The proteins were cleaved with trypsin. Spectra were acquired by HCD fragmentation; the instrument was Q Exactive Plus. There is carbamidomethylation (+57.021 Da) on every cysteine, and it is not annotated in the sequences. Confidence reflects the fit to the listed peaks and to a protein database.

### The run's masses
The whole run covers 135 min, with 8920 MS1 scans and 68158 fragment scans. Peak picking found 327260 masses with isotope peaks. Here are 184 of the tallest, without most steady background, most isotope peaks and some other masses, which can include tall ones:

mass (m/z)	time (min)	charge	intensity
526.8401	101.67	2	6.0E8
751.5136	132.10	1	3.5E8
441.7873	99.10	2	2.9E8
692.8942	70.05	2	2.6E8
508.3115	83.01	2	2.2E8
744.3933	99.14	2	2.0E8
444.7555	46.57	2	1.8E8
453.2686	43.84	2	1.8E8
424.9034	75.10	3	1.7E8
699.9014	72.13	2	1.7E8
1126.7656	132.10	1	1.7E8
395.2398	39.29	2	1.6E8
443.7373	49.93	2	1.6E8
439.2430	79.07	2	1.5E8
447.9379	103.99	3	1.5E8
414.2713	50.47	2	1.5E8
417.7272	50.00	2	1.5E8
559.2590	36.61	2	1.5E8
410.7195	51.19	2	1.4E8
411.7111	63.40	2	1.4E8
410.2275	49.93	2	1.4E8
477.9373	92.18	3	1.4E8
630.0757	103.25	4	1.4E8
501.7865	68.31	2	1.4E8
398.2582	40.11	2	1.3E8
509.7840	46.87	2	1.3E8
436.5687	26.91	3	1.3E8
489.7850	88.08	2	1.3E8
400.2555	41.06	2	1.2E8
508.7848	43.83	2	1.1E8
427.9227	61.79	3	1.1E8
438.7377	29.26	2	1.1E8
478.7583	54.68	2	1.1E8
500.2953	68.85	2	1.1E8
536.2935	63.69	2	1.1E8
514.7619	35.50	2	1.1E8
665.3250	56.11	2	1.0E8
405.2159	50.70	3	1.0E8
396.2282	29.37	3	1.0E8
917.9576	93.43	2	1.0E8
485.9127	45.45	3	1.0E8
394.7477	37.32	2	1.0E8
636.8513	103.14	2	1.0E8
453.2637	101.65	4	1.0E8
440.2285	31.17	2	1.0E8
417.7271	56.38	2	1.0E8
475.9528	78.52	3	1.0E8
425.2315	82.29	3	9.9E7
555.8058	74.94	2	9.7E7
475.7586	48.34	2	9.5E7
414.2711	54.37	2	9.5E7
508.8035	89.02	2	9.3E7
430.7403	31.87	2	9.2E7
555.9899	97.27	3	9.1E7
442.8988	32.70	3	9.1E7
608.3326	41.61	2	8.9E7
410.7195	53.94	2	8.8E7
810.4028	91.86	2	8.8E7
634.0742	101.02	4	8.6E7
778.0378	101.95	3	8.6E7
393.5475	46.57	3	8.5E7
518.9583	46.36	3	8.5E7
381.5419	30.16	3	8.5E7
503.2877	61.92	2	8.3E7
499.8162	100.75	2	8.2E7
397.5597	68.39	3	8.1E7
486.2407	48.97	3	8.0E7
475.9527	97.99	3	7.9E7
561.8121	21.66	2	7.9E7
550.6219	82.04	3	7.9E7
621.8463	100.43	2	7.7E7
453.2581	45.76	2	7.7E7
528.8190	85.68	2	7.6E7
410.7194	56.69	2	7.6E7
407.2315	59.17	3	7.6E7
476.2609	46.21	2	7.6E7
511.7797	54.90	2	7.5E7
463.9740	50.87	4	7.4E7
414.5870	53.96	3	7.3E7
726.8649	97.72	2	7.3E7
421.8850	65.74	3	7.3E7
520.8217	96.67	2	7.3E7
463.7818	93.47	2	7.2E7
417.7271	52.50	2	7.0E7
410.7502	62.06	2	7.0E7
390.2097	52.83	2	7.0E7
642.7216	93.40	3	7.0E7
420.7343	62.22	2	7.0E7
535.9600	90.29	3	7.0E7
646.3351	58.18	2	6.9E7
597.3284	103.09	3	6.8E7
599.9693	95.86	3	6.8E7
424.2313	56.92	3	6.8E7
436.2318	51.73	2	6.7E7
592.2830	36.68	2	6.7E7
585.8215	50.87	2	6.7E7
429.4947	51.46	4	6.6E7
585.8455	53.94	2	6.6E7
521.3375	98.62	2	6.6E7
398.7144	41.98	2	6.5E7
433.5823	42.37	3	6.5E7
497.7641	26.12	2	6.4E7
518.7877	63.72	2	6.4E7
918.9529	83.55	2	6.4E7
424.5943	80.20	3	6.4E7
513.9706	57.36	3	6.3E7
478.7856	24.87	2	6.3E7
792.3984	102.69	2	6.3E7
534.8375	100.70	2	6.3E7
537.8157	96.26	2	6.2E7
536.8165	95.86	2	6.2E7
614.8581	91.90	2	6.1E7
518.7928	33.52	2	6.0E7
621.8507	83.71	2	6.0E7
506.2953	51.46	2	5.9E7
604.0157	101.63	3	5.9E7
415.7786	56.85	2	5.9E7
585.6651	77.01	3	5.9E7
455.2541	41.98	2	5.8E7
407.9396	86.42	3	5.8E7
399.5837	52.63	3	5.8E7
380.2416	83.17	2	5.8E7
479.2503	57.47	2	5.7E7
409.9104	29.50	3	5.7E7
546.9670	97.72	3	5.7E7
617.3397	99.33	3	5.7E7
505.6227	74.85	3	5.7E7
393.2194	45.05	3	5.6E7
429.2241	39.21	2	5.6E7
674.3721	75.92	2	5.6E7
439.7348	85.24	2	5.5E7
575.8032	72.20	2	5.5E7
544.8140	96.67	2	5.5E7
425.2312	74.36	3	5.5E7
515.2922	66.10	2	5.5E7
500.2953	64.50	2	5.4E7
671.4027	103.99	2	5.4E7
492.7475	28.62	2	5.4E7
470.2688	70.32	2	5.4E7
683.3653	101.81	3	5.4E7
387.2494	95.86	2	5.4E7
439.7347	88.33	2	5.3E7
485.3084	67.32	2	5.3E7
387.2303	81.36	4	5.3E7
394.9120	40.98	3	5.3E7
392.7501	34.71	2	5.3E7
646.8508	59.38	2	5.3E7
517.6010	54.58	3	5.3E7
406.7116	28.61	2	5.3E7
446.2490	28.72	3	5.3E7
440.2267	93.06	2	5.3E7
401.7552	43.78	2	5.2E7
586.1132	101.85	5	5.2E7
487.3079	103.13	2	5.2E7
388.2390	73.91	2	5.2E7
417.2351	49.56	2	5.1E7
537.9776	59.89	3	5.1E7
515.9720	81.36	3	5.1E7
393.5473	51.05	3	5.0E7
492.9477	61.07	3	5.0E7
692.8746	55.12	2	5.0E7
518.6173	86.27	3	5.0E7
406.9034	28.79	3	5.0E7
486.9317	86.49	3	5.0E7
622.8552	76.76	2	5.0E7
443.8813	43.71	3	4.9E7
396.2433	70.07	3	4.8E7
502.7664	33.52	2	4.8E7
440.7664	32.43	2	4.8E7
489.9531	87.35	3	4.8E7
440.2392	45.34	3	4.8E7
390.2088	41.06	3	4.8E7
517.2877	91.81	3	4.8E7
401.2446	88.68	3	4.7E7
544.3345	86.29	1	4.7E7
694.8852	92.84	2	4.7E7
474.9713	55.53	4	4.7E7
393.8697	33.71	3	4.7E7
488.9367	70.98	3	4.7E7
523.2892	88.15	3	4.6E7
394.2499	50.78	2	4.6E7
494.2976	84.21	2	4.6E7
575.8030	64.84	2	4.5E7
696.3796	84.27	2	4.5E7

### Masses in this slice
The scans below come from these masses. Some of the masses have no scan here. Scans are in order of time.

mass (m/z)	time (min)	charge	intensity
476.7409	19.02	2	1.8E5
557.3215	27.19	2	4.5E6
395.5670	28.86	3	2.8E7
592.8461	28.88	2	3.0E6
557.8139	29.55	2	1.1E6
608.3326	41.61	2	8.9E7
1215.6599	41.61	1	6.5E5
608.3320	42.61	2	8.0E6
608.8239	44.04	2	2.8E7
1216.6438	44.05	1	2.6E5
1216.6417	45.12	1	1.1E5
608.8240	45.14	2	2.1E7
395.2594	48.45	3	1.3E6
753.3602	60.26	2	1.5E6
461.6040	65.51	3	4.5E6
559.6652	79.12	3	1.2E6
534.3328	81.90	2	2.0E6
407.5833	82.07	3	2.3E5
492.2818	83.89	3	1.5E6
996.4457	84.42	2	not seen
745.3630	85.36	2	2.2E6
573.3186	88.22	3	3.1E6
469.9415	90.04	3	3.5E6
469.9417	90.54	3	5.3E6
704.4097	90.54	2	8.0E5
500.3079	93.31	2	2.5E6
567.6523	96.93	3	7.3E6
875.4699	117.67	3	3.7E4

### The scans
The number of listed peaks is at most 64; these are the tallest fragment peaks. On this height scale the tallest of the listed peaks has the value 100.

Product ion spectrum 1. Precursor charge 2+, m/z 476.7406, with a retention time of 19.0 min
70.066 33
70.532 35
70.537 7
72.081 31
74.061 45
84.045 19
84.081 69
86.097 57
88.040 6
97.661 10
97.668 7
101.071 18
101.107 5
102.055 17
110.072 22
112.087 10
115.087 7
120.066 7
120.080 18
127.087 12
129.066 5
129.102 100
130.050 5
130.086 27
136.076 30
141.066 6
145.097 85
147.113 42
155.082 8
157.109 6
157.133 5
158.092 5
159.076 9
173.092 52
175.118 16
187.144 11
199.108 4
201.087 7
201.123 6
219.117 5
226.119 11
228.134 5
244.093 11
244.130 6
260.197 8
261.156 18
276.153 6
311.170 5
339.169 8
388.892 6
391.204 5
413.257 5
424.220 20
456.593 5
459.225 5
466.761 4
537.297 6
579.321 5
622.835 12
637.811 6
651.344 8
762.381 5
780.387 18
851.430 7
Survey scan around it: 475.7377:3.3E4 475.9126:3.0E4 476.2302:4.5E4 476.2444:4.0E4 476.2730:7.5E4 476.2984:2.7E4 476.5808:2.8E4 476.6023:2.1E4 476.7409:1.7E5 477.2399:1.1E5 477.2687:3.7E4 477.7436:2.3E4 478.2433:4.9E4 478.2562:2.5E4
Best hit: TAENIYNK
Match confidence: 99%
Annotated peaks:
* 129.102 = y1-H2O
* 145.097 = a2
* 84.081 = imm K-NH3
* 86.097 = imm L/I
* 173.092 = b2
* 74.061 = a1
* 147.113 = y1
* 136.076 = imm Y
* 130.086 = y1-NH3
* 424.220 = y3
* 84.045 = imm E-H2O
* 780.387 = y6
* 261.156 = y2
* 102.055 = imm E
* 244.093 = int. EN
* 651.344 = y5
* 155.082 = b2-H2O
* 201.087 = int. AE
* 851.430 = y7
* 244.130 = y2-NH3
* 537.297 = y4
* 228.134 = int. NI
* 101.107 = imm K
* 762.381 = y6-H2O

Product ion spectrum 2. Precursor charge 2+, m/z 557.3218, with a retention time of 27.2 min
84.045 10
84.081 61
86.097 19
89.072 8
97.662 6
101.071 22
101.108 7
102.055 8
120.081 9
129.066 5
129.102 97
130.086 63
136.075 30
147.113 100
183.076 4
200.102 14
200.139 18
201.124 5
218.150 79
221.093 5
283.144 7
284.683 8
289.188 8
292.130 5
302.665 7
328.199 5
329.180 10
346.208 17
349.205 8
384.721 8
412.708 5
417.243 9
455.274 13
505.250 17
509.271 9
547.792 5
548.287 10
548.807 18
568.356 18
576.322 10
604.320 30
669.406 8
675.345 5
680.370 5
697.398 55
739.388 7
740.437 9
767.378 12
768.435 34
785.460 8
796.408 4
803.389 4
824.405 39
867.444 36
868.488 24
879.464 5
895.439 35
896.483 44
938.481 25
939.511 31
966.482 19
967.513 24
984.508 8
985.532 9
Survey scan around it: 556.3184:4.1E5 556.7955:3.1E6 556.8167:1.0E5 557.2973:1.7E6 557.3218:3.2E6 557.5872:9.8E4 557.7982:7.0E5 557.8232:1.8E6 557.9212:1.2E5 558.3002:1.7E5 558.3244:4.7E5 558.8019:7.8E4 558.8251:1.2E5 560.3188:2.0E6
Best hit: RANILEAQAK
Match confidence: 99%
Annotated peaks:
* 147.113 = y1
* 129.102 = y1-H2O
* 218.150 = y2
* 130.086 = y1-NH3
* 84.081 = imm K-NH3
* 697.398 = b6
* 768.435 = b7
* 868.488 = y8-H2O
* 101.071 = imm Q
* 86.097 = imm L/I
* 548.807 = p-NH3²⁺
* 200.139 = y2-H2O
* 568.356 = b5
* 346.208 = y3
* 200.102 = int. AQ
* 455.274 = b4
* 84.045 = imm E-H2O
* 329.180 = y3-NH3
* 740.437 = a7
* 417.243 = y4
* 349.205 = b6²⁺
* 284.683 = b5²⁺
* 102.055 = imm E
* 669.406 = a6
* 384.721 = b7²⁺
* 101.108 = imm K
* 879.464 = b8-NH3
* 680.370 = b6-NH3
* 328.199 = y3-H2O
* 201.124 = y2-NH3
Likely interfering peptide: RSNFVYGAAK/2 at m/z 556.80, with y3 289.188, b4 505.250, y5 509.271, b5 604.320, b6 767.378, b7 824.405, b8 895.439, b9 966.482

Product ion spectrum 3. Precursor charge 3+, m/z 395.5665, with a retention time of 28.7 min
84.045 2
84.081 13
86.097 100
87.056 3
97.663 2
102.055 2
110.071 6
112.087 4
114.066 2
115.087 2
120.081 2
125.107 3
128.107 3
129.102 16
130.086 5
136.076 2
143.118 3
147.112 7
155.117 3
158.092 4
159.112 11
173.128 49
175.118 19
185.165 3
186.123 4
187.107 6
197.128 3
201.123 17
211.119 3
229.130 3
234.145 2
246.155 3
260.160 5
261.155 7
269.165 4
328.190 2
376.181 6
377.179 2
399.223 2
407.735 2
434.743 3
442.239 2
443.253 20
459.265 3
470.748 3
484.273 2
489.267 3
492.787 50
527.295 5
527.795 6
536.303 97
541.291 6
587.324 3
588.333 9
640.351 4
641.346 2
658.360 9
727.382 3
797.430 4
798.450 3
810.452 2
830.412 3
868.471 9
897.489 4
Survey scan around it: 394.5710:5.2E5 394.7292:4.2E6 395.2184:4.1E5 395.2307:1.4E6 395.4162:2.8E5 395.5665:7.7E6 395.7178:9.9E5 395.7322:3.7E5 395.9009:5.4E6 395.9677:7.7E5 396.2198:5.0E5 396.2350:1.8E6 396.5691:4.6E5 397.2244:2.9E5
Best hit: LSVARAQNVAR
Match confidence: 99%
Annotated peaks:
* 86.097 = imm L/I
* 536.303 = y10²⁺
* 492.787 = y9²⁺
* 173.128 = a2
* 443.253 = y8²⁺
* 175.118 = y1
* 201.123 = b2
* 159.112 = int. SV-CO
* 658.360 = y6
* 868.471 = y8-NH3
* 187.107 = int. SV
* 527.795 = y10-NH3²⁺
* 527.295 = y10-H2O²⁺
* 112.087 = imm R-NH3
* 797.430 = y7-NH3
* 158.092 = y1-NH3
* 87.056 = imm N
* 246.155 = y2
* 229.130 = y2-NH3
* 459.265 = y4
* 434.743 = y8-NH3²⁺
* 587.324 = y5
* 84.045 = imm Q-NH3
* 484.273 = y9-NH3²⁺
* 407.735 = y7²⁺
* 399.223 = y7-NH3²⁺
* 442.239 = y4-NH3

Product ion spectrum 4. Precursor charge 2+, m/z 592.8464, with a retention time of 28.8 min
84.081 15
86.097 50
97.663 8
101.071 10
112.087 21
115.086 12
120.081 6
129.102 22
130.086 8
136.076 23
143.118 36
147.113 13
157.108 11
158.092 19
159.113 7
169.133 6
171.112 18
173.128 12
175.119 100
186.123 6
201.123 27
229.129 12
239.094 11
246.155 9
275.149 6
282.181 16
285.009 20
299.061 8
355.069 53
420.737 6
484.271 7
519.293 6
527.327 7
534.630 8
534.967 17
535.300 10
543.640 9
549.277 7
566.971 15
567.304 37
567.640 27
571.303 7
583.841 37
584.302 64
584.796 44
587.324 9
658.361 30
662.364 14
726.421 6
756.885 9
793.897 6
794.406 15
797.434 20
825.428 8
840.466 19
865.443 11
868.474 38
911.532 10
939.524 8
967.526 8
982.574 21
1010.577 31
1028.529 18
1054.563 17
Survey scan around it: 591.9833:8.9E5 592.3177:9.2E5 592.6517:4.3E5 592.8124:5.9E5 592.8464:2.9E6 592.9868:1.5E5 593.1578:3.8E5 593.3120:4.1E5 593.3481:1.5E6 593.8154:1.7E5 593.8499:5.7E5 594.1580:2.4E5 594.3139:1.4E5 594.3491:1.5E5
The same neutral mass as scan 3, at another charge and at about the same time. The peaks in common include scan 3's b2, y1, y2, y5 and y6.
Best hit: LSVARAQNVAR
Match confidence: 99%
Annotated peaks:
* 175.119 = y1
* 86.097 = imm L/I
* 868.474 = y8-NH3
* 583.841 = p-H2O²⁺
* 143.118 = int. VA-CO
* 1010.577 = b10
* 658.361 = y6
* 201.123 = b2
* 982.574 = a10
* 112.087 = imm R-NH3
* 797.434 = y7-NH3
* 840.466 = b8
* 158.092 = y1-NH3
* 171.112 = int. VA
* 1054.563 = y10-NH3
* 282.181 = b3-H2O
* 173.128 = a2
* 229.129 = y2-NH3
* 157.108 = y1-H2O
* 101.071 = imm Q
* 587.324 = y5
* 246.155 = y2
* 484.271 = y9-NH3²⁺
* 527.327 = b5
* 420.737 = b8²⁺
* 726.421 = b7

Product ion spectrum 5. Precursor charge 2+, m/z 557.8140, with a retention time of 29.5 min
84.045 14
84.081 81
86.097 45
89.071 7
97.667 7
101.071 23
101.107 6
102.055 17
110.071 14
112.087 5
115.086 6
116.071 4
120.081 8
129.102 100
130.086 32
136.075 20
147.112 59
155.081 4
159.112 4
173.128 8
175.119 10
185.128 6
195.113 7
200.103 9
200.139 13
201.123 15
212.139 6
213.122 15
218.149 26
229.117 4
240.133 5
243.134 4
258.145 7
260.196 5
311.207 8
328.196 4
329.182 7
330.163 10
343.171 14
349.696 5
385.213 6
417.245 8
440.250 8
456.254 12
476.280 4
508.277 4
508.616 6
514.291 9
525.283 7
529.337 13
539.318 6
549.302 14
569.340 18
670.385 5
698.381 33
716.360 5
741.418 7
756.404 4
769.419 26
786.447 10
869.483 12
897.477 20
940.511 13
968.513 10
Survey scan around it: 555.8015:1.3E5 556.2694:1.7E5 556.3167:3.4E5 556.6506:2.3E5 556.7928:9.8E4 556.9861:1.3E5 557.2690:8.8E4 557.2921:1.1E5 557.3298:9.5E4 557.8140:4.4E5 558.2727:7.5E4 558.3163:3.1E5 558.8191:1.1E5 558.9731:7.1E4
Against scan 2, this peptide measures about 0.98 Da heavier. Shared peaks include that scan's y1, y2 and y4. Shifted by that mass, divided by the ion's charge: that scan's b4 to 456.254, b5 to 569.340, b6 to 698.381, b6²⁺ to 349.696, b7 to 769.419.
Best hit: RAN[+0.9840]ILEAQAK
Match confidence: 98%
Annotated peaks:
* 129.102 = y1-H2O
* 84.081 = imm K-NH3
* 147.112 = y1
* 86.097 = imm L/I
* 698.381 = b6
* 130.086 = y1-NH3
* 218.149 = y2
* 769.419 = b7
* 101.071 = imm Q
* 897.477 = b8
* 569.340 = b5
* 102.055 = imm E
* 201.123 = y2-NH3
* 343.171 = b3
* 549.302 = p-NH3²⁺
* 84.045 = imm E-H2O
* 200.139 = y2-H2O
* 940.511 = y9-H2O
* 456.254 = b4
* 869.483 = a8
* 968.513 = b9
* 200.103 = int. AQ
* 417.245 = y4
* 329.182 = y3-NH3
* 741.418 = a7
* 385.213 = b7²⁺
* 101.107 = imm K
* 670.385 = a6
* 349.696 = b6²⁺
* 112.087 = imm R-NH3
* 328.196 = y3-H2O
* 229.117 = int. N[+0.9840]I
* 243.134 = int. LE

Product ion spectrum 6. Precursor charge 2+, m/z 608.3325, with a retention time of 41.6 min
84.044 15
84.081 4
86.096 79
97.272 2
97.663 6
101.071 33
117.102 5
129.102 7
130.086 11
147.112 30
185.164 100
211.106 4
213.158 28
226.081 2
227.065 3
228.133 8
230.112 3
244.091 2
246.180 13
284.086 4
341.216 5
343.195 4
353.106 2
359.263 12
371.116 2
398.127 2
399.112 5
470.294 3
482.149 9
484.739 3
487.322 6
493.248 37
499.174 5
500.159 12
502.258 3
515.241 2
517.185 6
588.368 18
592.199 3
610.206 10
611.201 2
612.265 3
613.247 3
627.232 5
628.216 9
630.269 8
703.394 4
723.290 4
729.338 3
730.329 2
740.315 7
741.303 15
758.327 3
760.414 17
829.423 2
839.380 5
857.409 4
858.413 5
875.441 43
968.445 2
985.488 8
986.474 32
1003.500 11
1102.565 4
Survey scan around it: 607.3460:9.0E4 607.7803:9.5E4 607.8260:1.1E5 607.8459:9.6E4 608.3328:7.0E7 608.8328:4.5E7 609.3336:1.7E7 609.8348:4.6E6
Best hit: IVQN[+0.9840]GDTQLVK
Match confidence: 99%
Annotated peaks:
* 185.164 = a2
* 86.096 = imm L/I
* 875.441 = y8
* 493.248 = y9-H2O²⁺
* 101.071 = imm Q
* 986.474 = y9-NH3
* 147.112 = y1
* 213.158 = b2
* 588.368 = y5
* 760.414 = y7
* 84.044 = imm Q-NH3
* 246.180 = y2
* 359.263 = y3
* 1003.500 = y9
* 130.086 = y1-NH3
* 985.488 = y9-H2O
* 228.133 = int. VQ
* 129.102 = y1-H2O
* 487.322 = y4
* 341.216 = b3
* 839.380 = b8-H2O
* 858.413 = y8-NH3
* 84.081 = imm K-NH3
* 343.195 = y6-H2O²⁺
* 703.394 = y6
* 1102.565 = y10
* 502.258 = y9²⁺
* 470.294 = y4-NH3
* 230.112 = int. TQ
* 729.338 = b7
* 244.091 = int. QN[+0.9840]

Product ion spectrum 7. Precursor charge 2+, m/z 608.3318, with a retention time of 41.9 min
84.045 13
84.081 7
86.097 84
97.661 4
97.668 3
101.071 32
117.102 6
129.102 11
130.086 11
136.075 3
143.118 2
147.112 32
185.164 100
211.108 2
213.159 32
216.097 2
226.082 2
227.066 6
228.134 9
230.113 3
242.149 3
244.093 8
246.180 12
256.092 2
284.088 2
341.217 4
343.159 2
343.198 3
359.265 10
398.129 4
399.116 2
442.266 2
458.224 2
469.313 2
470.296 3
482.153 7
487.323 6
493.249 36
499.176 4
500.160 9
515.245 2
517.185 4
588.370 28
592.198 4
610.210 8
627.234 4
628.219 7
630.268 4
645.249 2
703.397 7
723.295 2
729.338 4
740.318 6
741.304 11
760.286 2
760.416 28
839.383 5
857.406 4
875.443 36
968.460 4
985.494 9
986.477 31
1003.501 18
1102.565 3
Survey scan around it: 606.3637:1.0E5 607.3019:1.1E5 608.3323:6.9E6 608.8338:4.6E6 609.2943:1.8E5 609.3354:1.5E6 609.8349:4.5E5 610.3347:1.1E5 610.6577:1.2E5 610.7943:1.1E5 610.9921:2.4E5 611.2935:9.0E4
The same precursor as scan 6 and at about the same time. The peaks in common include that scan's y3, y4, y5, y6, y7, y8, y9 and y10.
Best hit: IVQN[+0.9840]GDTQLVK
Match confidence: 99%
Annotated peaks:
* 185.164 = a2
* 86.097 = imm L/I
* 875.443 = y8
* 493.249 = y9-H2O²⁺
* 147.112 = y1
* 213.159 = b2
* 101.071 = imm Q
* 986.477 = y9-NH3
* 760.416 = y7
* 588.370 = y5
* 1003.501 = y9
* 84.045 = imm Q-NH3
* 246.180 = y2
* 129.102 = y1-H2O
* 130.086 = y1-NH3
* 359.265 = y3
* 228.134 = int. VQ
* 985.494 = y9-H2O
* 244.093 = int. QN[+0.9840]
* 703.397 = y6
* 84.081 = imm K-NH3
* 487.323 = y4
* 839.383 = b8-H2O
* 341.217 = b3
* 729.338 = b7
* 1102.565 = y10
* 343.198 = y6-H2O²⁺
* 470.296 = y4-NH3
* 230.113 = int. TQ
* 242.149 = int. QL
* 442.266 = int. TQLV
* 343.159 = int. VQN[+0.9840]
* 458.224 = int. DTQL
* 469.313 = y4-H2O
* 216.097 = int. QN[+0.9840]-CO

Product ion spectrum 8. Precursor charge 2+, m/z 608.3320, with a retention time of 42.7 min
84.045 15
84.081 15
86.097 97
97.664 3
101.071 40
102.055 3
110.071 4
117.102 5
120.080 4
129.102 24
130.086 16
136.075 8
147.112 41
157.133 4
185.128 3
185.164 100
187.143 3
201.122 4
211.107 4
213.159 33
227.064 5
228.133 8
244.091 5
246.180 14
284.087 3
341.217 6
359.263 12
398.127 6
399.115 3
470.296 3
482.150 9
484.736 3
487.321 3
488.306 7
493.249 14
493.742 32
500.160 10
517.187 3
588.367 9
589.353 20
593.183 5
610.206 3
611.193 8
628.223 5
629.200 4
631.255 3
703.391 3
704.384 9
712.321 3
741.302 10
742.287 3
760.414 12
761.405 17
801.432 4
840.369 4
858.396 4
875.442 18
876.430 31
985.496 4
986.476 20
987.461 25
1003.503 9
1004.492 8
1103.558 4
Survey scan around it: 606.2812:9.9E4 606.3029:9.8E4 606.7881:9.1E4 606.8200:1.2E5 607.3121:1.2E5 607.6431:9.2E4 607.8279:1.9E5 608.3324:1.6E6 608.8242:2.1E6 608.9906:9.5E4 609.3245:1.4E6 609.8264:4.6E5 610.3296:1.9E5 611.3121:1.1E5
Same precursor as scan 7. The peaks in common include that scan's y2, y3, y4, y5, y6, y7, y8 and y9.
Best hit: IVQN[+0.9840]GDTQLVK
Match confidence: 60%
Next best: IVQNGDTQ[+0.9840]LVK, 35%
Annotated peaks (best match):
* 185.164 = a2
* 86.097 = imm L/I
* 147.112 = y1
* 101.071 = imm Q
* 213.159 = b2
* 493.742 = y9-NH3²⁺
* 129.102 = y1-H2O
* 986.476 = y9-NH3
* 875.442 = y8
* 130.086 = y1-NH3
* 84.045 = imm Q-NH3
* 84.081 = imm K-NH3
* 493.249 = y9-H2O²⁺
* 246.180 = y2
* 359.263 = y3
* 760.414 = y7
* 588.367 = y5
* 1003.503 = y9
* 228.133 = int. VQ
* 341.217 = b3
* 244.091 = int. QN[+0.9840]
* 985.496 = y9-H2O
* 840.369 = b8-NH3
* 470.296 = y4-NH3
* 487.321 = y4
* 703.391 = y6

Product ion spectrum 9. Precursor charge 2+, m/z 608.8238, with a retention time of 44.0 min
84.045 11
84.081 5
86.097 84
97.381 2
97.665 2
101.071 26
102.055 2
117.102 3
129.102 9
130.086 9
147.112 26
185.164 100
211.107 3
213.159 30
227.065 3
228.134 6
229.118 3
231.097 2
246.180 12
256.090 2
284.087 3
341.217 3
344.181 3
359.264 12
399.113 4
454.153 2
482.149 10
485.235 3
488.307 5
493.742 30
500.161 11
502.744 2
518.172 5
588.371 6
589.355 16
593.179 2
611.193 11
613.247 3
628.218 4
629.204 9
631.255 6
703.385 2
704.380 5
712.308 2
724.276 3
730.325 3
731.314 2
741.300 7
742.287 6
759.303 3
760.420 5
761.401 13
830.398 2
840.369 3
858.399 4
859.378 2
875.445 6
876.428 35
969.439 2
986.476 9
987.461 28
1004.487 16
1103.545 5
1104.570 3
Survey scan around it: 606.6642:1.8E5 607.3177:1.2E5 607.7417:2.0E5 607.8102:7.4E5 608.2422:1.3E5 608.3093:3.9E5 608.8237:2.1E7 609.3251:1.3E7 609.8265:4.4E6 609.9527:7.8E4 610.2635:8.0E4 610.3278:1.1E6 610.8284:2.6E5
Relative to scan 6, the neutral mass is about 0.98 Da heavier. The peaks in common include that scan's b2, b3, y1, y2 and y3. Moved by the same mass: that scan's y4 to 488.307, y5 to 589.355, y6 to 704.380, y7 to 761.401, y8 to 876.428.
Best hit: IVQN[+0.9840]GDTQ[+0.9840]LVK
Match confidence: 99%
Annotated peaks:
* 185.164 = a2
* 86.097 = imm L/I
* 876.428 = y8
* 213.159 = b2
* 493.742 = y9-H2O²⁺
* 987.461 = y9-NH3
* 147.112 = y1
* 101.071 = imm Q
* 1004.487 = y9
* 589.355 = y5
* 761.401 = y7
* 246.180 = y2
* 359.264 = y3
* 84.045 = imm Q-NH3
* 130.086 = y1-NH3
* 129.102 = y1-H2O
* 986.476 = y9-H2O
* 228.134 = int. VQ
* 488.307 = y4
* 704.380 = y6
* 1103.545 = y10
* 84.081 = imm K-NH3
* 840.369 = b8-H2O
* 341.217 = b3
* 344.181 = y6-NH3²⁺
* 231.097 = int. TQ[+0.9840]
* 502.744 = y9²⁺
* 712.308 = b7-NH3

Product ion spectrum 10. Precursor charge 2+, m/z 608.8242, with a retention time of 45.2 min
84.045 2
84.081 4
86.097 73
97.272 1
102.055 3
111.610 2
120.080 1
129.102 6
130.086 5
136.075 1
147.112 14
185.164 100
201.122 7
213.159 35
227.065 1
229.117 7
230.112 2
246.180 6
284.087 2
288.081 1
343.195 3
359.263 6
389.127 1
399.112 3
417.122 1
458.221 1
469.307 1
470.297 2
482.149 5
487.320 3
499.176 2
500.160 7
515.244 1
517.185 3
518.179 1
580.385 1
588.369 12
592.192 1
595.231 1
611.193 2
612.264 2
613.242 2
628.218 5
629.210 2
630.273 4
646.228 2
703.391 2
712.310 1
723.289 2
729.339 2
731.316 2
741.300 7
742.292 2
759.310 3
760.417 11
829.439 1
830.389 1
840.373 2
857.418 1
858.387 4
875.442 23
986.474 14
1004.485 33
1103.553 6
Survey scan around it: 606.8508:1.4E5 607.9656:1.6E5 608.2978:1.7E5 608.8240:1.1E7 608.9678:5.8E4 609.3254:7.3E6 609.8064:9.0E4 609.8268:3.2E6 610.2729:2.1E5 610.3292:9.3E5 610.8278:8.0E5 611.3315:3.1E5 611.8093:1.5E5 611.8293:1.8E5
Same precursor as scan 9. A modification may sit on another residue here, which would move the fragments between the two sites. The peaks in common include that scan's b2, y1, y2, y3, y9 and y10.
Best hit: IVQ[+0.9840]N[+0.9840]GDTQLVK
Match confidence: 99%
Annotated peaks:
* 185.164 = a2
* 86.097 = imm L/I
* 213.159 = b2
* 1004.485 = y9
* 875.442 = y8
* 147.112 = y1
* 986.474 = y9-H2O
* 588.369 = y5
* 760.417 = y7
* 201.122 = int. VQ[+0.9840]-CO
* 229.117 = int. VQ[+0.9840]
* 129.102 = y1-H2O
* 359.263 = y3
* 1103.553 = y10
* 246.180 = y2
* 130.086 = y1-NH3
* 858.387 = b8
* 84.081 = imm K-NH3
* 487.320 = y4
* 343.195 = y6-H2O²⁺
* 703.391 = y6
* 230.112 = int. TQ
* 840.373 = b8-H2O
* 84.045 = imm Q-NH3
* 470.297 = y4-NH3
* 469.307 = y4-H2O
* 458.221 = int. DTQL
* 417.122 = int. Q[+0.9840]N[+0.9840]GD
* 712.310 = b7-H2O
* 288.081 = int. N[+0.9840]GD
* 830.389 = a8
* 389.127 = int. N[+0.9840]GDT

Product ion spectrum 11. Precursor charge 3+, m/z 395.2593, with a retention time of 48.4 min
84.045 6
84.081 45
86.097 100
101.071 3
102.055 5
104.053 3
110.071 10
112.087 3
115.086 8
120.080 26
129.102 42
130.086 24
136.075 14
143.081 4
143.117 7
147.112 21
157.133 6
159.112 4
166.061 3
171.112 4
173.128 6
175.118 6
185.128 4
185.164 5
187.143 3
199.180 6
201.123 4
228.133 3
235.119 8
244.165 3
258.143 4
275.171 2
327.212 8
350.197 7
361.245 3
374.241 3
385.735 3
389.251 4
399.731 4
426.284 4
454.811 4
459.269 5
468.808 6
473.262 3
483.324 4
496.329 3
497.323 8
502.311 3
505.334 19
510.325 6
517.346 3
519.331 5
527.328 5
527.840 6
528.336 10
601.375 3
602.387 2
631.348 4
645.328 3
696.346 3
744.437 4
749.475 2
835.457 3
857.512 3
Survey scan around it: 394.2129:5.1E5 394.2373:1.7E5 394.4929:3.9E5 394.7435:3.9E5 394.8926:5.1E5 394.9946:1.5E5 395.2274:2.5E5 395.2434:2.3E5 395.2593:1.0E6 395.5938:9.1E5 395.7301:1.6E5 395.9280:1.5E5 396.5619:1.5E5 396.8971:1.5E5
Best hit: LGRLGRILGTK
Match confidence: 98%
Annotated peaks:
* 86.097 = imm L/I
* 84.081 = imm K-NH3
* 129.102 = y1-H2O
* 130.086 = y1-NH3
* 147.112 = y1
* 327.212 = b3
* 497.323 = b5
* 143.117 = a2
* 510.325 = b10-H2O²⁺
* 468.808 = b9²⁺
* 527.328 = y10-NH3²⁺
* 519.331 = b10²⁺
* 201.123 = y4-NH3²⁺
* 389.251 = p-H2O³⁺
* 171.112 = b2
* 112.087 = imm R-NH3
* 749.475 = b7-NH3

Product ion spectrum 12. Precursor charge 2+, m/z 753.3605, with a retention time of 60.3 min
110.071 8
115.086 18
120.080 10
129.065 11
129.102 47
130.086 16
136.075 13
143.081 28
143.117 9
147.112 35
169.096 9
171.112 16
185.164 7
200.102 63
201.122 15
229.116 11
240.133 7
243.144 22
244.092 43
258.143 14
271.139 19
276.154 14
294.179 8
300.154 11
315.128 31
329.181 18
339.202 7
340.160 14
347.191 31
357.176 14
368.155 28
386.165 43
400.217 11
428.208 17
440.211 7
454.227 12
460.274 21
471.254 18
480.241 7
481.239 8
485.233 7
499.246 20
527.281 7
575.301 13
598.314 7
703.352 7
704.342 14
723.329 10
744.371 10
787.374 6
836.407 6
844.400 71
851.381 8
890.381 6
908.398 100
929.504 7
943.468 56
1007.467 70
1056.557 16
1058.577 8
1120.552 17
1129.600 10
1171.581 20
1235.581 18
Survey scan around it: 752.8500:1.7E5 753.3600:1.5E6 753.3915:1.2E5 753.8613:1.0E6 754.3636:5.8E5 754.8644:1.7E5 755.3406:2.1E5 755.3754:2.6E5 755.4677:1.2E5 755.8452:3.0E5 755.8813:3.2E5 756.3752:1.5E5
Best hit: AAGADIVGM[+15.9949]EDLAEK
Match confidence: 99%
Annotated peaks:
* 908.398 = y8
* 844.400 = y8-CH4SO
* 1007.467 = y9
* 200.102 = b3
* 943.468 = y9-CH4SO
* 129.102 = y1-H2O
* 386.165 = b5
* 244.092 = int. GAD
* 147.112 = y1
* 315.128 = int. AGAD
* 347.191 = y3
* 368.155 = b5-H2O
* 143.081 = b2
* 243.144 = a4
* 460.274 = y4
* 499.246 = b6
* 1171.581 = y11-CH4SO
* 271.139 = b4
* 115.086 = a2
* 1235.581 = y11
* 471.254 = a6
* 329.181 = y3-H2O
* 1120.552 = y10
* 130.086 = y1-NH3
* 1056.557 = y10-CH4SO
* 201.122 = int. DI-CO
* 276.154 = y2
* 357.176 = int. GADI
* 258.143 = y2-H2O
* 704.342 = y6
* 575.301 = y5
* 229.116 = int. DI
* 129.065 = int. AG
* 300.154 = int. ADI
* 481.239 = b6-H2O
* 851.381 = y7
* 598.314 = b7
* 787.374 = y7-CH4SO
* 890.381 = y8-H2O

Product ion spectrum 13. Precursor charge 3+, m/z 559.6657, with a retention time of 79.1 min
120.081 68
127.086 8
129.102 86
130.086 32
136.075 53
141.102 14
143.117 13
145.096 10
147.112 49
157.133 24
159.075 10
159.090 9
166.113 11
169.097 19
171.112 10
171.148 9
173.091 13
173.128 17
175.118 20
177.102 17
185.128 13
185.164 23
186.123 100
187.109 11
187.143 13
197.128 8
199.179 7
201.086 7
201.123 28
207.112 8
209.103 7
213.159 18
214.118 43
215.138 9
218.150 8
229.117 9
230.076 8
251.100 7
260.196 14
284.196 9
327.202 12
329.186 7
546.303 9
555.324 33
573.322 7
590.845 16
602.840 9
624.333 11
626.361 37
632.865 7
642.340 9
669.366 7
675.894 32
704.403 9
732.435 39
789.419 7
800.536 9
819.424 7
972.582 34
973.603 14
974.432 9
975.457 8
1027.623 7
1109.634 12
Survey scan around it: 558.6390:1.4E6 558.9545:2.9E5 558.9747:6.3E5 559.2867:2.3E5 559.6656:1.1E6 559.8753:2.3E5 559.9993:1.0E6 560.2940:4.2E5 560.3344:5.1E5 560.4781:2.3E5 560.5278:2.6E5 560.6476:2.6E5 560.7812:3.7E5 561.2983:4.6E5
Best hit: NVIVAAHGN[+0.9840]SLRALIK
Match confidence: 95%
Annotated peaks:
* 186.123 = a2
* 129.102 = y1-H2O
* 147.112 = y1
* 214.118 = b2
* 732.435 = y14²⁺
* 626.361 = y12²⁺
* 972.582 = y9
* 555.324 = y10²⁺
* 675.894 = y13²⁺
* 130.086 = y1-NH3
* 590.845 = y11²⁺
* 260.196 = y2
* 187.143 = y3²⁺
* 327.202 = b3
* 1109.634 = y10
* 800.536 = y7
* 284.196 = int. IVA

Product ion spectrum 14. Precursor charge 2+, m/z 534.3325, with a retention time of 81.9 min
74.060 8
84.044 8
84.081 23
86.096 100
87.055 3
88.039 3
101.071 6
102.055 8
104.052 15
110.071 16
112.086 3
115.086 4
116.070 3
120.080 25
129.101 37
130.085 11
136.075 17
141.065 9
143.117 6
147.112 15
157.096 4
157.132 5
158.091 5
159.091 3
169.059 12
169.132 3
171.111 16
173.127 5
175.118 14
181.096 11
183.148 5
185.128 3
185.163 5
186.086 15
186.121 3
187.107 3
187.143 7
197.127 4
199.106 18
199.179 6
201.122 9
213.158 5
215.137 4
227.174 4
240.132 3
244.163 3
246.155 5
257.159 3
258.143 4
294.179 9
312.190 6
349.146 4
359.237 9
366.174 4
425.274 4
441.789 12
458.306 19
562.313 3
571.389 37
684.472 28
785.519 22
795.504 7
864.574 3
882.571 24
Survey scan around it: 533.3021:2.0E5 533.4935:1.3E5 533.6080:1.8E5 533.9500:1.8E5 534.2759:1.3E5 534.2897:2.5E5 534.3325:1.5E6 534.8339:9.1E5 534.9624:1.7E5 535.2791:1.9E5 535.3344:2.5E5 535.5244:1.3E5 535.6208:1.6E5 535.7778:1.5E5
Best hit: ANPTILVIAR
Match confidence: 99%
Annotated peaks:
* 86.096 = imm L/I
* 571.389 = y5
* 684.472 = y6
* 882.571 = y8
* 785.519 = y7
* 458.306 = y4
* 199.106 = int. PT
* 171.111 = int. PT-CO
* 186.086 = b2
* 175.118 = y1
* 169.059 = b2-NH3
* 441.789 = y8²⁺
* 181.096 = int. PT-H2O
* 359.237 = y3
* 294.179 = int. PTI-H2O
* 74.060 = imm T
* 187.143 = int. TI-CO
* 199.179 = int. IL-CO
* 312.190 = int. PTI
* 158.091 = a2
* 213.158 = int. LV
* 246.155 = y2
* 157.132 = int. IA-CO
* 185.163 = int. LV-CO
* 366.174 = b4-H2O
* 215.137 = int. TI
* 197.127 = int. TI-H2O
* 425.274 = int. PTIL
* 227.174 = int. IL
* 87.055 = imm N
* 112.086 = imm R-NH3
* 185.128 = int. IA

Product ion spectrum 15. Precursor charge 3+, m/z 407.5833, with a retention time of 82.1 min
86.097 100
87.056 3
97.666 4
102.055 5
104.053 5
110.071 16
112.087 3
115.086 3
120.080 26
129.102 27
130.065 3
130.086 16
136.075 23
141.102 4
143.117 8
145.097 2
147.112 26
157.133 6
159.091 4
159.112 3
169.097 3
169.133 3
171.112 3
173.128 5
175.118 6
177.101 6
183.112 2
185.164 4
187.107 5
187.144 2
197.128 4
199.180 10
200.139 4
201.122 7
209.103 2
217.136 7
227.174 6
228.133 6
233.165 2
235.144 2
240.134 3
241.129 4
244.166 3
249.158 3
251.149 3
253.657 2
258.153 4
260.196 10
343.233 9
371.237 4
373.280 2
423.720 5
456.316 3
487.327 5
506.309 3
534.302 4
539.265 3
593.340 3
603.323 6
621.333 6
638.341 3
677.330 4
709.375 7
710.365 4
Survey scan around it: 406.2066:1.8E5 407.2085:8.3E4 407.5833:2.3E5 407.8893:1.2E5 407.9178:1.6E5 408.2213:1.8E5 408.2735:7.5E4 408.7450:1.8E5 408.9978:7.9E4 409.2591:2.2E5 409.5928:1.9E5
Best hit: TRLYSLNILK
Match confidence: 99%
Annotated peaks:
* 86.097 = imm L/I
* 129.102 = y1-H2O
* 147.112 = y1
* 136.075 = imm Y
* 130.086 = y1-NH3
* 260.196 = y2
* 199.180 = int. IL-CO
* 201.122 = int. SL
* 603.323 = b5-H2O
* 621.333 = b5
* 227.174 = int. IL
* 228.133 = int. LN
* 173.128 = int. SL-CO
* 487.327 = y4
* 200.139 = int. LN-CO
* 258.153 = b2
* 241.129 = b2-NH3
* 371.237 = b3
* 534.302 = b4
* 112.087 = imm R-NH3
* 506.309 = a4
* 593.340 = a5
* 244.166 = y4²⁺
* 87.056 = imm N
* 187.144 = y3²⁺
* 373.280 = y3
* 183.112 = int. SL-H2O

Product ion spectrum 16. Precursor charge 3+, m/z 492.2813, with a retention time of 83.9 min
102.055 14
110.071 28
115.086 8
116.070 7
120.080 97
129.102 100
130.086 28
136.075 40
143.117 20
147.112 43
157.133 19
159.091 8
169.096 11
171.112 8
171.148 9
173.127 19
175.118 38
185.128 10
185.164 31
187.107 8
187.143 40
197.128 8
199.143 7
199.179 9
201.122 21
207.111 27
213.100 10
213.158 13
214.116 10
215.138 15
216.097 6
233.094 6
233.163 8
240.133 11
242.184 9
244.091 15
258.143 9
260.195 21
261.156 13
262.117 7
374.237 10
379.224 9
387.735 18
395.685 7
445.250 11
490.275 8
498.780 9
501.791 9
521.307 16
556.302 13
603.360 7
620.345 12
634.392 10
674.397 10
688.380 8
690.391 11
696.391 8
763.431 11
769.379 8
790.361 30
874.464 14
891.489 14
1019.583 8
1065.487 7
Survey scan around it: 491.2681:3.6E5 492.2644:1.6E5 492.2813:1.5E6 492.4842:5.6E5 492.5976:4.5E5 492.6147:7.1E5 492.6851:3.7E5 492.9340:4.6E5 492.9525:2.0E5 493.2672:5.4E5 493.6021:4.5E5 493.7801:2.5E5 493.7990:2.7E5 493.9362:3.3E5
Best hit: VNELKQELFNLK
Match confidence: 99%
Annotated peaks:
* 129.102 = y1-H2O
* 120.080 = imm F
* 147.112 = y1
* 130.086 = y1-NH3
* 260.195 = y2
* 521.307 = y4
* 891.489 = y7
* 102.055 = imm E
* 874.464 = y7-NH3
* 261.156 = y4²⁺
* 763.431 = y6
* 214.116 = b2
* 634.392 = y5
* 374.237 = y3
* 242.184 = y2-H2O
* 1019.583 = y8
* 688.380 = y11²⁺

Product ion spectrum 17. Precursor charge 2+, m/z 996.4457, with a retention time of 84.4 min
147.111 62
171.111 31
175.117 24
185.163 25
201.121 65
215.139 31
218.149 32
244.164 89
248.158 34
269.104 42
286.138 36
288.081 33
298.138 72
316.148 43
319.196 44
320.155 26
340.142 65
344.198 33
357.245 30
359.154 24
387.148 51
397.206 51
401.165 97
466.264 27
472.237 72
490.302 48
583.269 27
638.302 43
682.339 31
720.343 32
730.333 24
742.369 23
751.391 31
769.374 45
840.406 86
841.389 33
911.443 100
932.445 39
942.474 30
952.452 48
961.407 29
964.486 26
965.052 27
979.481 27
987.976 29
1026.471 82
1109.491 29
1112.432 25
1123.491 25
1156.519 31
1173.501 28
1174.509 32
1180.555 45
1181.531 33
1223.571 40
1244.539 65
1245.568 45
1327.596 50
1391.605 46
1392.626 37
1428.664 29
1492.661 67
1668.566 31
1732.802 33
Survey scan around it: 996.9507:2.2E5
Best hit: LGDDVTFAM[+15.9949]DAASSEFATK
Match confidence: 99%
Annotated peaks:
* 911.443 = y9
* 401.165 = b4
* 840.406 = y8
* 1026.471 = y10
* 298.138 = int. DVT-H2O
* 1492.661 = y14
* 1244.539 = y12
* 147.111 = y1
* 387.148 = int. GDDV
* 1391.605 = y13
* 769.374 = y7
* 319.196 = y3
* 316.148 = int. DVT
* 286.138 = b3
* 248.158 = y2
* 288.081 = int. GDD
* 1174.509 = y11 iso1
* 171.111 = b2
* 682.339 = y6
* 1428.664 = y14-CH4SO
* 1173.501 = y11
* 583.269 = b6-H2O
* 466.264 = y4
* 730.333 = b7-H2O

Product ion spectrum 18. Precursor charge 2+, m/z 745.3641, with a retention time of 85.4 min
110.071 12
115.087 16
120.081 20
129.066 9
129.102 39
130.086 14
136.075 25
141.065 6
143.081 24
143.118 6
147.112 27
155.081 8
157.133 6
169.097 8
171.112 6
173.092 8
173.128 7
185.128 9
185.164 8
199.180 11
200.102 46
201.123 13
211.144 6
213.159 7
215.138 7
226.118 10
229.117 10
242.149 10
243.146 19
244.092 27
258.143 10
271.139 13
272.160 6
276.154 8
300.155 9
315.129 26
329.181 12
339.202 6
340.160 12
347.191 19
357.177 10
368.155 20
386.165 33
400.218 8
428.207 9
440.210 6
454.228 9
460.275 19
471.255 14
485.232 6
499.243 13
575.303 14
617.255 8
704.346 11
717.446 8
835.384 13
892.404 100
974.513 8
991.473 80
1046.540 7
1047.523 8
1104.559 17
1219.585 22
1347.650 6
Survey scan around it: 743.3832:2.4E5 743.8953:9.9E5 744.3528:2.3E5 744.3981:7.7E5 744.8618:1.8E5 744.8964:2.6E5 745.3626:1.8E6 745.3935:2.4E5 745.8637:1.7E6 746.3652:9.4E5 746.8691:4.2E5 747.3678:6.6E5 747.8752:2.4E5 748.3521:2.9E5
Relative to scan 12, this peptide measures about 15.99 Da lighter. Shared peaks include that scan's b4, b5, y1, y2, y3, y4, y5 and y6. Moved by the same mass: that scan's y7 to 835.384, y8 to 892.404, y9 to 991.473, y10 to 1104.559, y11 to 1219.585.
Best hit: AAGADIVGMEDLAEK
Match confidence: 99%
Annotated peaks:
* 892.404 = y8
* 991.473 = y9
* 200.102 = b3
* 129.102 = y1-H2O
* 386.165 = b5
* 147.112 = y1
* 244.092 = int. GAD
* 315.129 = int. AGAD
* 143.081 = b2
* 1219.585 = y11
* 368.155 = b5-H2O
* 243.146 = a4
* 347.191 = y3
* 460.275 = y4
* 1104.559 = y10
* 115.087 = a2
* 130.086 = y1-NH3
* 575.303 = y5
* 835.384 = y7
* 201.123 = int. DI-CO
* 271.139 = b4
* 329.181 = y3-H2O
* 704.346 = y6
* 229.117 = int. DI
* 357.177 = int. GADI
* 258.143 = y2-H2O
* 129.066 = int. AG
* 300.155 = int. ADI
* 185.128 = int. LA
* 185.164 = int. IV-CO
* 276.154 = y2
* 213.159 = int. IV
* 157.133 = int. LA-CO
* 1347.650 = y13

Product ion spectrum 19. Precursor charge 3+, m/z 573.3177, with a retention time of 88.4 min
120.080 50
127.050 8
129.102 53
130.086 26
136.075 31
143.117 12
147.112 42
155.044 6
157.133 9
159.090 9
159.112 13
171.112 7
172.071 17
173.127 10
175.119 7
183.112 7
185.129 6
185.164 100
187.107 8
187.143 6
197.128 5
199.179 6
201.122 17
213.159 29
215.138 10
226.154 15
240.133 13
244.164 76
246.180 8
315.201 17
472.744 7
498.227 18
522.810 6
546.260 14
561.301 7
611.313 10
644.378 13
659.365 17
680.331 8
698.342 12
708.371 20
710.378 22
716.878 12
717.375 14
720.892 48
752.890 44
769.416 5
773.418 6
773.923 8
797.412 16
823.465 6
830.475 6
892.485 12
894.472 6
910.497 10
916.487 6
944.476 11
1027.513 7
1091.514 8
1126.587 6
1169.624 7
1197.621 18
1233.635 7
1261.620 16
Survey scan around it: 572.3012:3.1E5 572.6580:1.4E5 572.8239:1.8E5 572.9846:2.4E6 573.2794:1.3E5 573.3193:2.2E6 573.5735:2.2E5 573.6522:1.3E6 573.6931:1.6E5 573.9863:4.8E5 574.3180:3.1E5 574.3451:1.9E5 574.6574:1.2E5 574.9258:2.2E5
Best hit: IVPREDISVFM[+15.9949]VAPK via the M+1 peak
Match confidence: 99%
Annotated peaks:
* 185.164 = a2
* 244.164 = y2
* 129.102 = y1-H2O
* 120.080 = imm F
* 720.892 = y13-CH4SO²⁺
* 752.890 = y13²⁺
* 147.112 = y1
* 213.159 = b2
* 130.086 = y1-NH3
* 710.378 = b6
* 708.371 = y6
* 498.227 = int. PRED
* 315.201 = y3
* 201.122 = int. IS
* 226.154 = y2-H2O
* 159.112 = int. SV-CO
* 698.342 = int. PREDIS
* 143.117 = int. VA-CO
* 892.485 = b8-H2O
* 910.497 = b8
* 173.127 = int. IS-CO
* 611.313 = int. PREDI
* 187.107 = int. SV
* 171.112 = int. VA
* 561.301 = y5
* 183.112 = int. IS-H2O
* 894.472 = y8
* 823.465 = b7
* 830.475 = y8-CH4SO
* 197.128 = int. VP

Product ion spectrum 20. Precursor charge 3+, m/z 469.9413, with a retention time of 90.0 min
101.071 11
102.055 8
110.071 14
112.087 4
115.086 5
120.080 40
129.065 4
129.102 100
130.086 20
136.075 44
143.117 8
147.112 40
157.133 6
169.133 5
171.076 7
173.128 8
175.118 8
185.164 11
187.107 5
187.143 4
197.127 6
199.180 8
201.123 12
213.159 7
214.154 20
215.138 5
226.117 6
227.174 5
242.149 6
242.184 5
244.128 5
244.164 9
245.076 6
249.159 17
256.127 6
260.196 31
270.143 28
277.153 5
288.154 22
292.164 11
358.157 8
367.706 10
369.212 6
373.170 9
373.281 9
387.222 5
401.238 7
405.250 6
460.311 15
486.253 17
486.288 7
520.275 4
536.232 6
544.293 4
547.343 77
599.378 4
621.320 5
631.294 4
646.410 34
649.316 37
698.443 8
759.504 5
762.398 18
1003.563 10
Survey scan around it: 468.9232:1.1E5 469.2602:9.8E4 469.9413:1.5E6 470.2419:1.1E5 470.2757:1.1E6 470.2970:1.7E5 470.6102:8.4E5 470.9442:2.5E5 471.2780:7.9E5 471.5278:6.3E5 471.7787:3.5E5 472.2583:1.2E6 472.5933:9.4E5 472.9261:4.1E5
Best hit: LYKDEIVSSLLK
Match confidence: 99%
Annotated peaks:
* 129.102 = y1-H2O
* 547.343 = y5
* 136.075 = imm Y
* 147.112 = y1
* 649.316 = b5
* 646.410 = y6
* 260.196 = y2
* 270.143 = int. SSL-H2O
* 288.154 = int. SSL
* 130.086 = y1-NH3
* 762.398 = b6
* 249.159 = a2
* 486.253 = int. KDEI
* 460.311 = y4
* 201.123 = int. SL
* 185.164 = int. IV-CO
* 292.164 = int. YK
* 1003.563 = y9
* 373.281 = y3
* 373.170 = int. KDE
* 173.128 = int. SL-CO
* 102.055 = imm E
* 358.157 = int. DEI
* 199.180 = int. LL-CO
* 401.238 = int. SSLL
* 213.159 = int. IV
* 245.076 = int. DE
* 405.250 = b3
* 536.232 = int. YKDE
* 277.153 = b2
* 242.184 = y2-H2O
* 244.128 = int. KD
* 187.107 = int. VS
* 387.222 = int. IVSS
* 227.174 = int. LL
* 621.320 = a5
* 187.143 = y3²⁺
* 520.275 = b4

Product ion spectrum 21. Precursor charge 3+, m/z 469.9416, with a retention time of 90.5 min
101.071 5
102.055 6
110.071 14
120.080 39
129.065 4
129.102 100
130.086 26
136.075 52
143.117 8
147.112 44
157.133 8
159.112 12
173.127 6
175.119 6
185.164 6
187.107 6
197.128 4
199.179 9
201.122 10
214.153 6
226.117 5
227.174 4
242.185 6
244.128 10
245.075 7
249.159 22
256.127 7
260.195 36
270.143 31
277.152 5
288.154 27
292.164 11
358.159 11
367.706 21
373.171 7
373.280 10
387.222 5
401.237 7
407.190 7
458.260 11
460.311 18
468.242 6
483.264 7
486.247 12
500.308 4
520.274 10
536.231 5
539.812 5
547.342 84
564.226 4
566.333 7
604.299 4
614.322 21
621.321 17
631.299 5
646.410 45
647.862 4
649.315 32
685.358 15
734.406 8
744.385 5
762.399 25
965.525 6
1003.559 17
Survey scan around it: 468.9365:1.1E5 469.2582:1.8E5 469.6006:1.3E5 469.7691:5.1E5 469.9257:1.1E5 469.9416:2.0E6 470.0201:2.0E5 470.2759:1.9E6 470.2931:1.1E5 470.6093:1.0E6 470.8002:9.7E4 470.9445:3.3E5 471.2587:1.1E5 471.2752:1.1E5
Same precursor as scan 20. Shared peaks include scan 20's b6, y1, y2, y3, y4, y5, y6 and y9.
Best hit: LYKDEIVSSLLK
Match confidence: 99%
Annotated peaks:
* 129.102 = y1-H2O
* 547.342 = y5
* 136.075 = imm Y
* 646.410 = y6
* 147.112 = y1
* 260.195 = y2
* 649.315 = b5
* 270.143 = int. SSL-H2O
* 288.154 = int. SSL
* 130.086 = y1-NH3
* 762.399 = b6
* 249.159 = a2
* 460.311 = y4
* 621.321 = a5
* 1003.559 = y9
* 159.112 = int. VS-CO
* 358.159 = int. DEI
* 292.164 = int. YK
* 244.128 = int. KD
* 201.122 = int. SL
* 373.280 = y3
* 520.274 = b4
* 199.179 = int. LL-CO
* 734.406 = a6
* 401.237 = int. SSLL
* 566.333 = y10²⁺
* 373.171 = int. KDE
* 407.190 = int. YKD
* 245.075 = int. DE
* 187.107 = int. VS
* 173.127 = int. SL-CO
* 102.055 = imm E
* 242.185 = y2-H2O
* 536.231 = int. YKDE
* 277.152 = b2
* 387.222 = int. IVSS
* 631.299 = b5-H2O
* 744.385 = b6-H2O
* 227.174 = int. LL
* 647.862 = y11²⁺

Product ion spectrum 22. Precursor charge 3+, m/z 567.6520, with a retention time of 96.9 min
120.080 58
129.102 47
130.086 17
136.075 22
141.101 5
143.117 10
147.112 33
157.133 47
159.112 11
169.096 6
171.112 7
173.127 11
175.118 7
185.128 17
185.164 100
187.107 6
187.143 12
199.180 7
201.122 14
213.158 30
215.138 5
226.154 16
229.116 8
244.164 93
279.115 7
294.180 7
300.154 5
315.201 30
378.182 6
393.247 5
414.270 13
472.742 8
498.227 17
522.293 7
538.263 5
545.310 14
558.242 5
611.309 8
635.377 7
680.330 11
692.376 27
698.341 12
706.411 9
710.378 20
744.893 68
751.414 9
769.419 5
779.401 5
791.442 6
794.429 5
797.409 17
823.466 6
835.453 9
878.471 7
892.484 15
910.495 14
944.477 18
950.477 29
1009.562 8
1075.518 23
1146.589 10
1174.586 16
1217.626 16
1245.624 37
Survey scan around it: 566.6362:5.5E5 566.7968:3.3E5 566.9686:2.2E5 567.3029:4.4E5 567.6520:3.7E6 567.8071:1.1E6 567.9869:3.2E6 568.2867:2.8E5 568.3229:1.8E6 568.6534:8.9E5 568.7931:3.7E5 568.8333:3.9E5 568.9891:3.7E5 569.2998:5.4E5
Best hit: IVPREDISVFMVAPK
Match confidence: 99%
Annotated peaks:
* 185.164 = a2
* 244.164 = y2
* 744.893 = y13²⁺
* 120.080 = imm F
* 129.102 = y1-H2O
* 147.112 = y1
* 213.158 = b2
* 315.201 = y3
* 692.376 = y6
* 710.378 = b6
* 498.227 = int. PRED
* 130.086 = y1-NH3
* 226.154 = y2-H2O
* 1217.626 = y11-H2O
* 892.484 = b8-H2O
* 910.495 = b8
* 545.310 = y5
* 201.122 = int. IS
* 414.270 = y4
* 698.341 = int. PREDIS
* 173.127 = int. IS-CO
* 159.112 = int. SV-CO
* 143.117 = int. VA-CO
* 1009.562 = b9
* 611.309 = int. PREDI
* 229.116 = int. DI
* 878.471 = y8
* 279.115 = int. FM
* 171.112 = int. VA
* 169.096 = int. AP
* 187.107 = int. SV
* 378.182 = int. VFM
* 823.466 = b7
* 791.442 = y7
* 794.429 = y14²⁺
* 141.101 = int. AP-CO

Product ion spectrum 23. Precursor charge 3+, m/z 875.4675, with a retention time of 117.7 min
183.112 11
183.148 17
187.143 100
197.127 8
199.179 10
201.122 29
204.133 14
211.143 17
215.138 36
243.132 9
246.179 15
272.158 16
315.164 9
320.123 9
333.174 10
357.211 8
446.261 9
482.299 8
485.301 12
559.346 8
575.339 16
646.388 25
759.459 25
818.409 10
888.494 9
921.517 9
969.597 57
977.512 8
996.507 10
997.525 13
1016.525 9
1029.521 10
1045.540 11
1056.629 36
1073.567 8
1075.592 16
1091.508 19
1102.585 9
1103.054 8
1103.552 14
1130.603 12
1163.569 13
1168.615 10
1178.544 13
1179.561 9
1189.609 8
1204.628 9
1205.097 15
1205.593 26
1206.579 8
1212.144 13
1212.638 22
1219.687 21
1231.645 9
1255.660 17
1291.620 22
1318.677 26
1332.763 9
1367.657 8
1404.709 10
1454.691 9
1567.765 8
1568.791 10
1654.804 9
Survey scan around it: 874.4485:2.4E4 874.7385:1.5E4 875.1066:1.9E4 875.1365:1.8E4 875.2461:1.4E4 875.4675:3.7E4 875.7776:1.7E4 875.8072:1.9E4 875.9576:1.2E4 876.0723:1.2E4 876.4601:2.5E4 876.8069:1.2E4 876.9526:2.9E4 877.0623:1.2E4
Best hit: ISSGEGVERTFQLYSPLIASIEVK via the M+1 peak
Match confidence: 99%
Annotated peaks:
* 969.597 = y9
* 1056.629 = y10
* 215.138 = int. IE-CO
* 201.122 = b2
* 759.459 = y7
* 1212.638 = y22²⁺ iso1
* 1291.620 = b12
* 1219.687 = y11
* 183.148 = int. PL-CO
* 1255.660 = y23²⁺
* 211.143 = int. PL
* 272.158 = int. IAS
* 575.339 = y5
* 1075.592 = y19²⁺
* 246.179 = y2
* 1212.144 = y22²⁺
* 1163.569 = b11
* 485.301 = y9²⁺
* 183.112 = b2-H2O
* 1404.709 = b13
* 1168.615 = y21²⁺
* 1654.804 = b15
* 1016.525 = b19-NH3²⁺
* 1332.763 = y12
* 243.132 = int. IE
* 357.211 = y3-H2O
* 1189.609 = b22²⁺
* 482.299 = int. PLIAS
* 1567.765 = b14

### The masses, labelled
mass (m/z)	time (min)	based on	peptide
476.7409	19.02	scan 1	TAENIYNK
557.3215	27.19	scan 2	RANILEAQAK
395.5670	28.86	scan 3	LSVARAQNVAR
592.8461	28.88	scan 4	LSVARAQNVAR
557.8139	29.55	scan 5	RAN[+0.9840]ILEAQAK
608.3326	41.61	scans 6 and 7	IVQN[+0.9840]GDTQLVK
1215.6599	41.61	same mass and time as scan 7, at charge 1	IVQN[+0.9840]GDTQLVK
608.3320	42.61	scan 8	IVQN[+0.9840]GDTQLVK (site uncertain)
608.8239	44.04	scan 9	IVQN[+0.9840]GDTQ[+0.9840]LVK
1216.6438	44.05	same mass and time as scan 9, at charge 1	IVQN[+0.9840]GDTQ[+0.9840]LVK
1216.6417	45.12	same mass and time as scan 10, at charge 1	IVQ[+0.9840]N[+0.9840]GDTQLVK
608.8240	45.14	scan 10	IVQ[+0.9840]N[+0.9840]GDTQLVK
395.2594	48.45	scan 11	LGRLGRILGTK
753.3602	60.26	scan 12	AAGADIVGM[+15.9949]EDLAEK
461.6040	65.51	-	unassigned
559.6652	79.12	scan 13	NVIVAAHGN[+0.9840]SLRALIK
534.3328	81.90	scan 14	ANPTILVIAR
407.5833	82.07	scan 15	TRLYSLNILK
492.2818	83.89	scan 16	VNELKQELFNLK
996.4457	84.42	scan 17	LGDDVTFAM[+15.9949]DAASSEFATK
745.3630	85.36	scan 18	AAGADIVGMEDLAEK
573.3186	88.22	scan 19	IVPREDISVFM[+15.9949]VAPK via the M+1 peak
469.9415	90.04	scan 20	LYKDEIVSSLLK
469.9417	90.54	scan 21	LYKDEIVSSLLK
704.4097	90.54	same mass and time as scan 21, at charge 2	LYKDEIVSSLLK
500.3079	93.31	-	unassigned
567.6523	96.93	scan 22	IVPREDISVFMVAPK
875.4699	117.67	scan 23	ISSGEGVERTFQLYSPLIASIEVK via the M+1 peak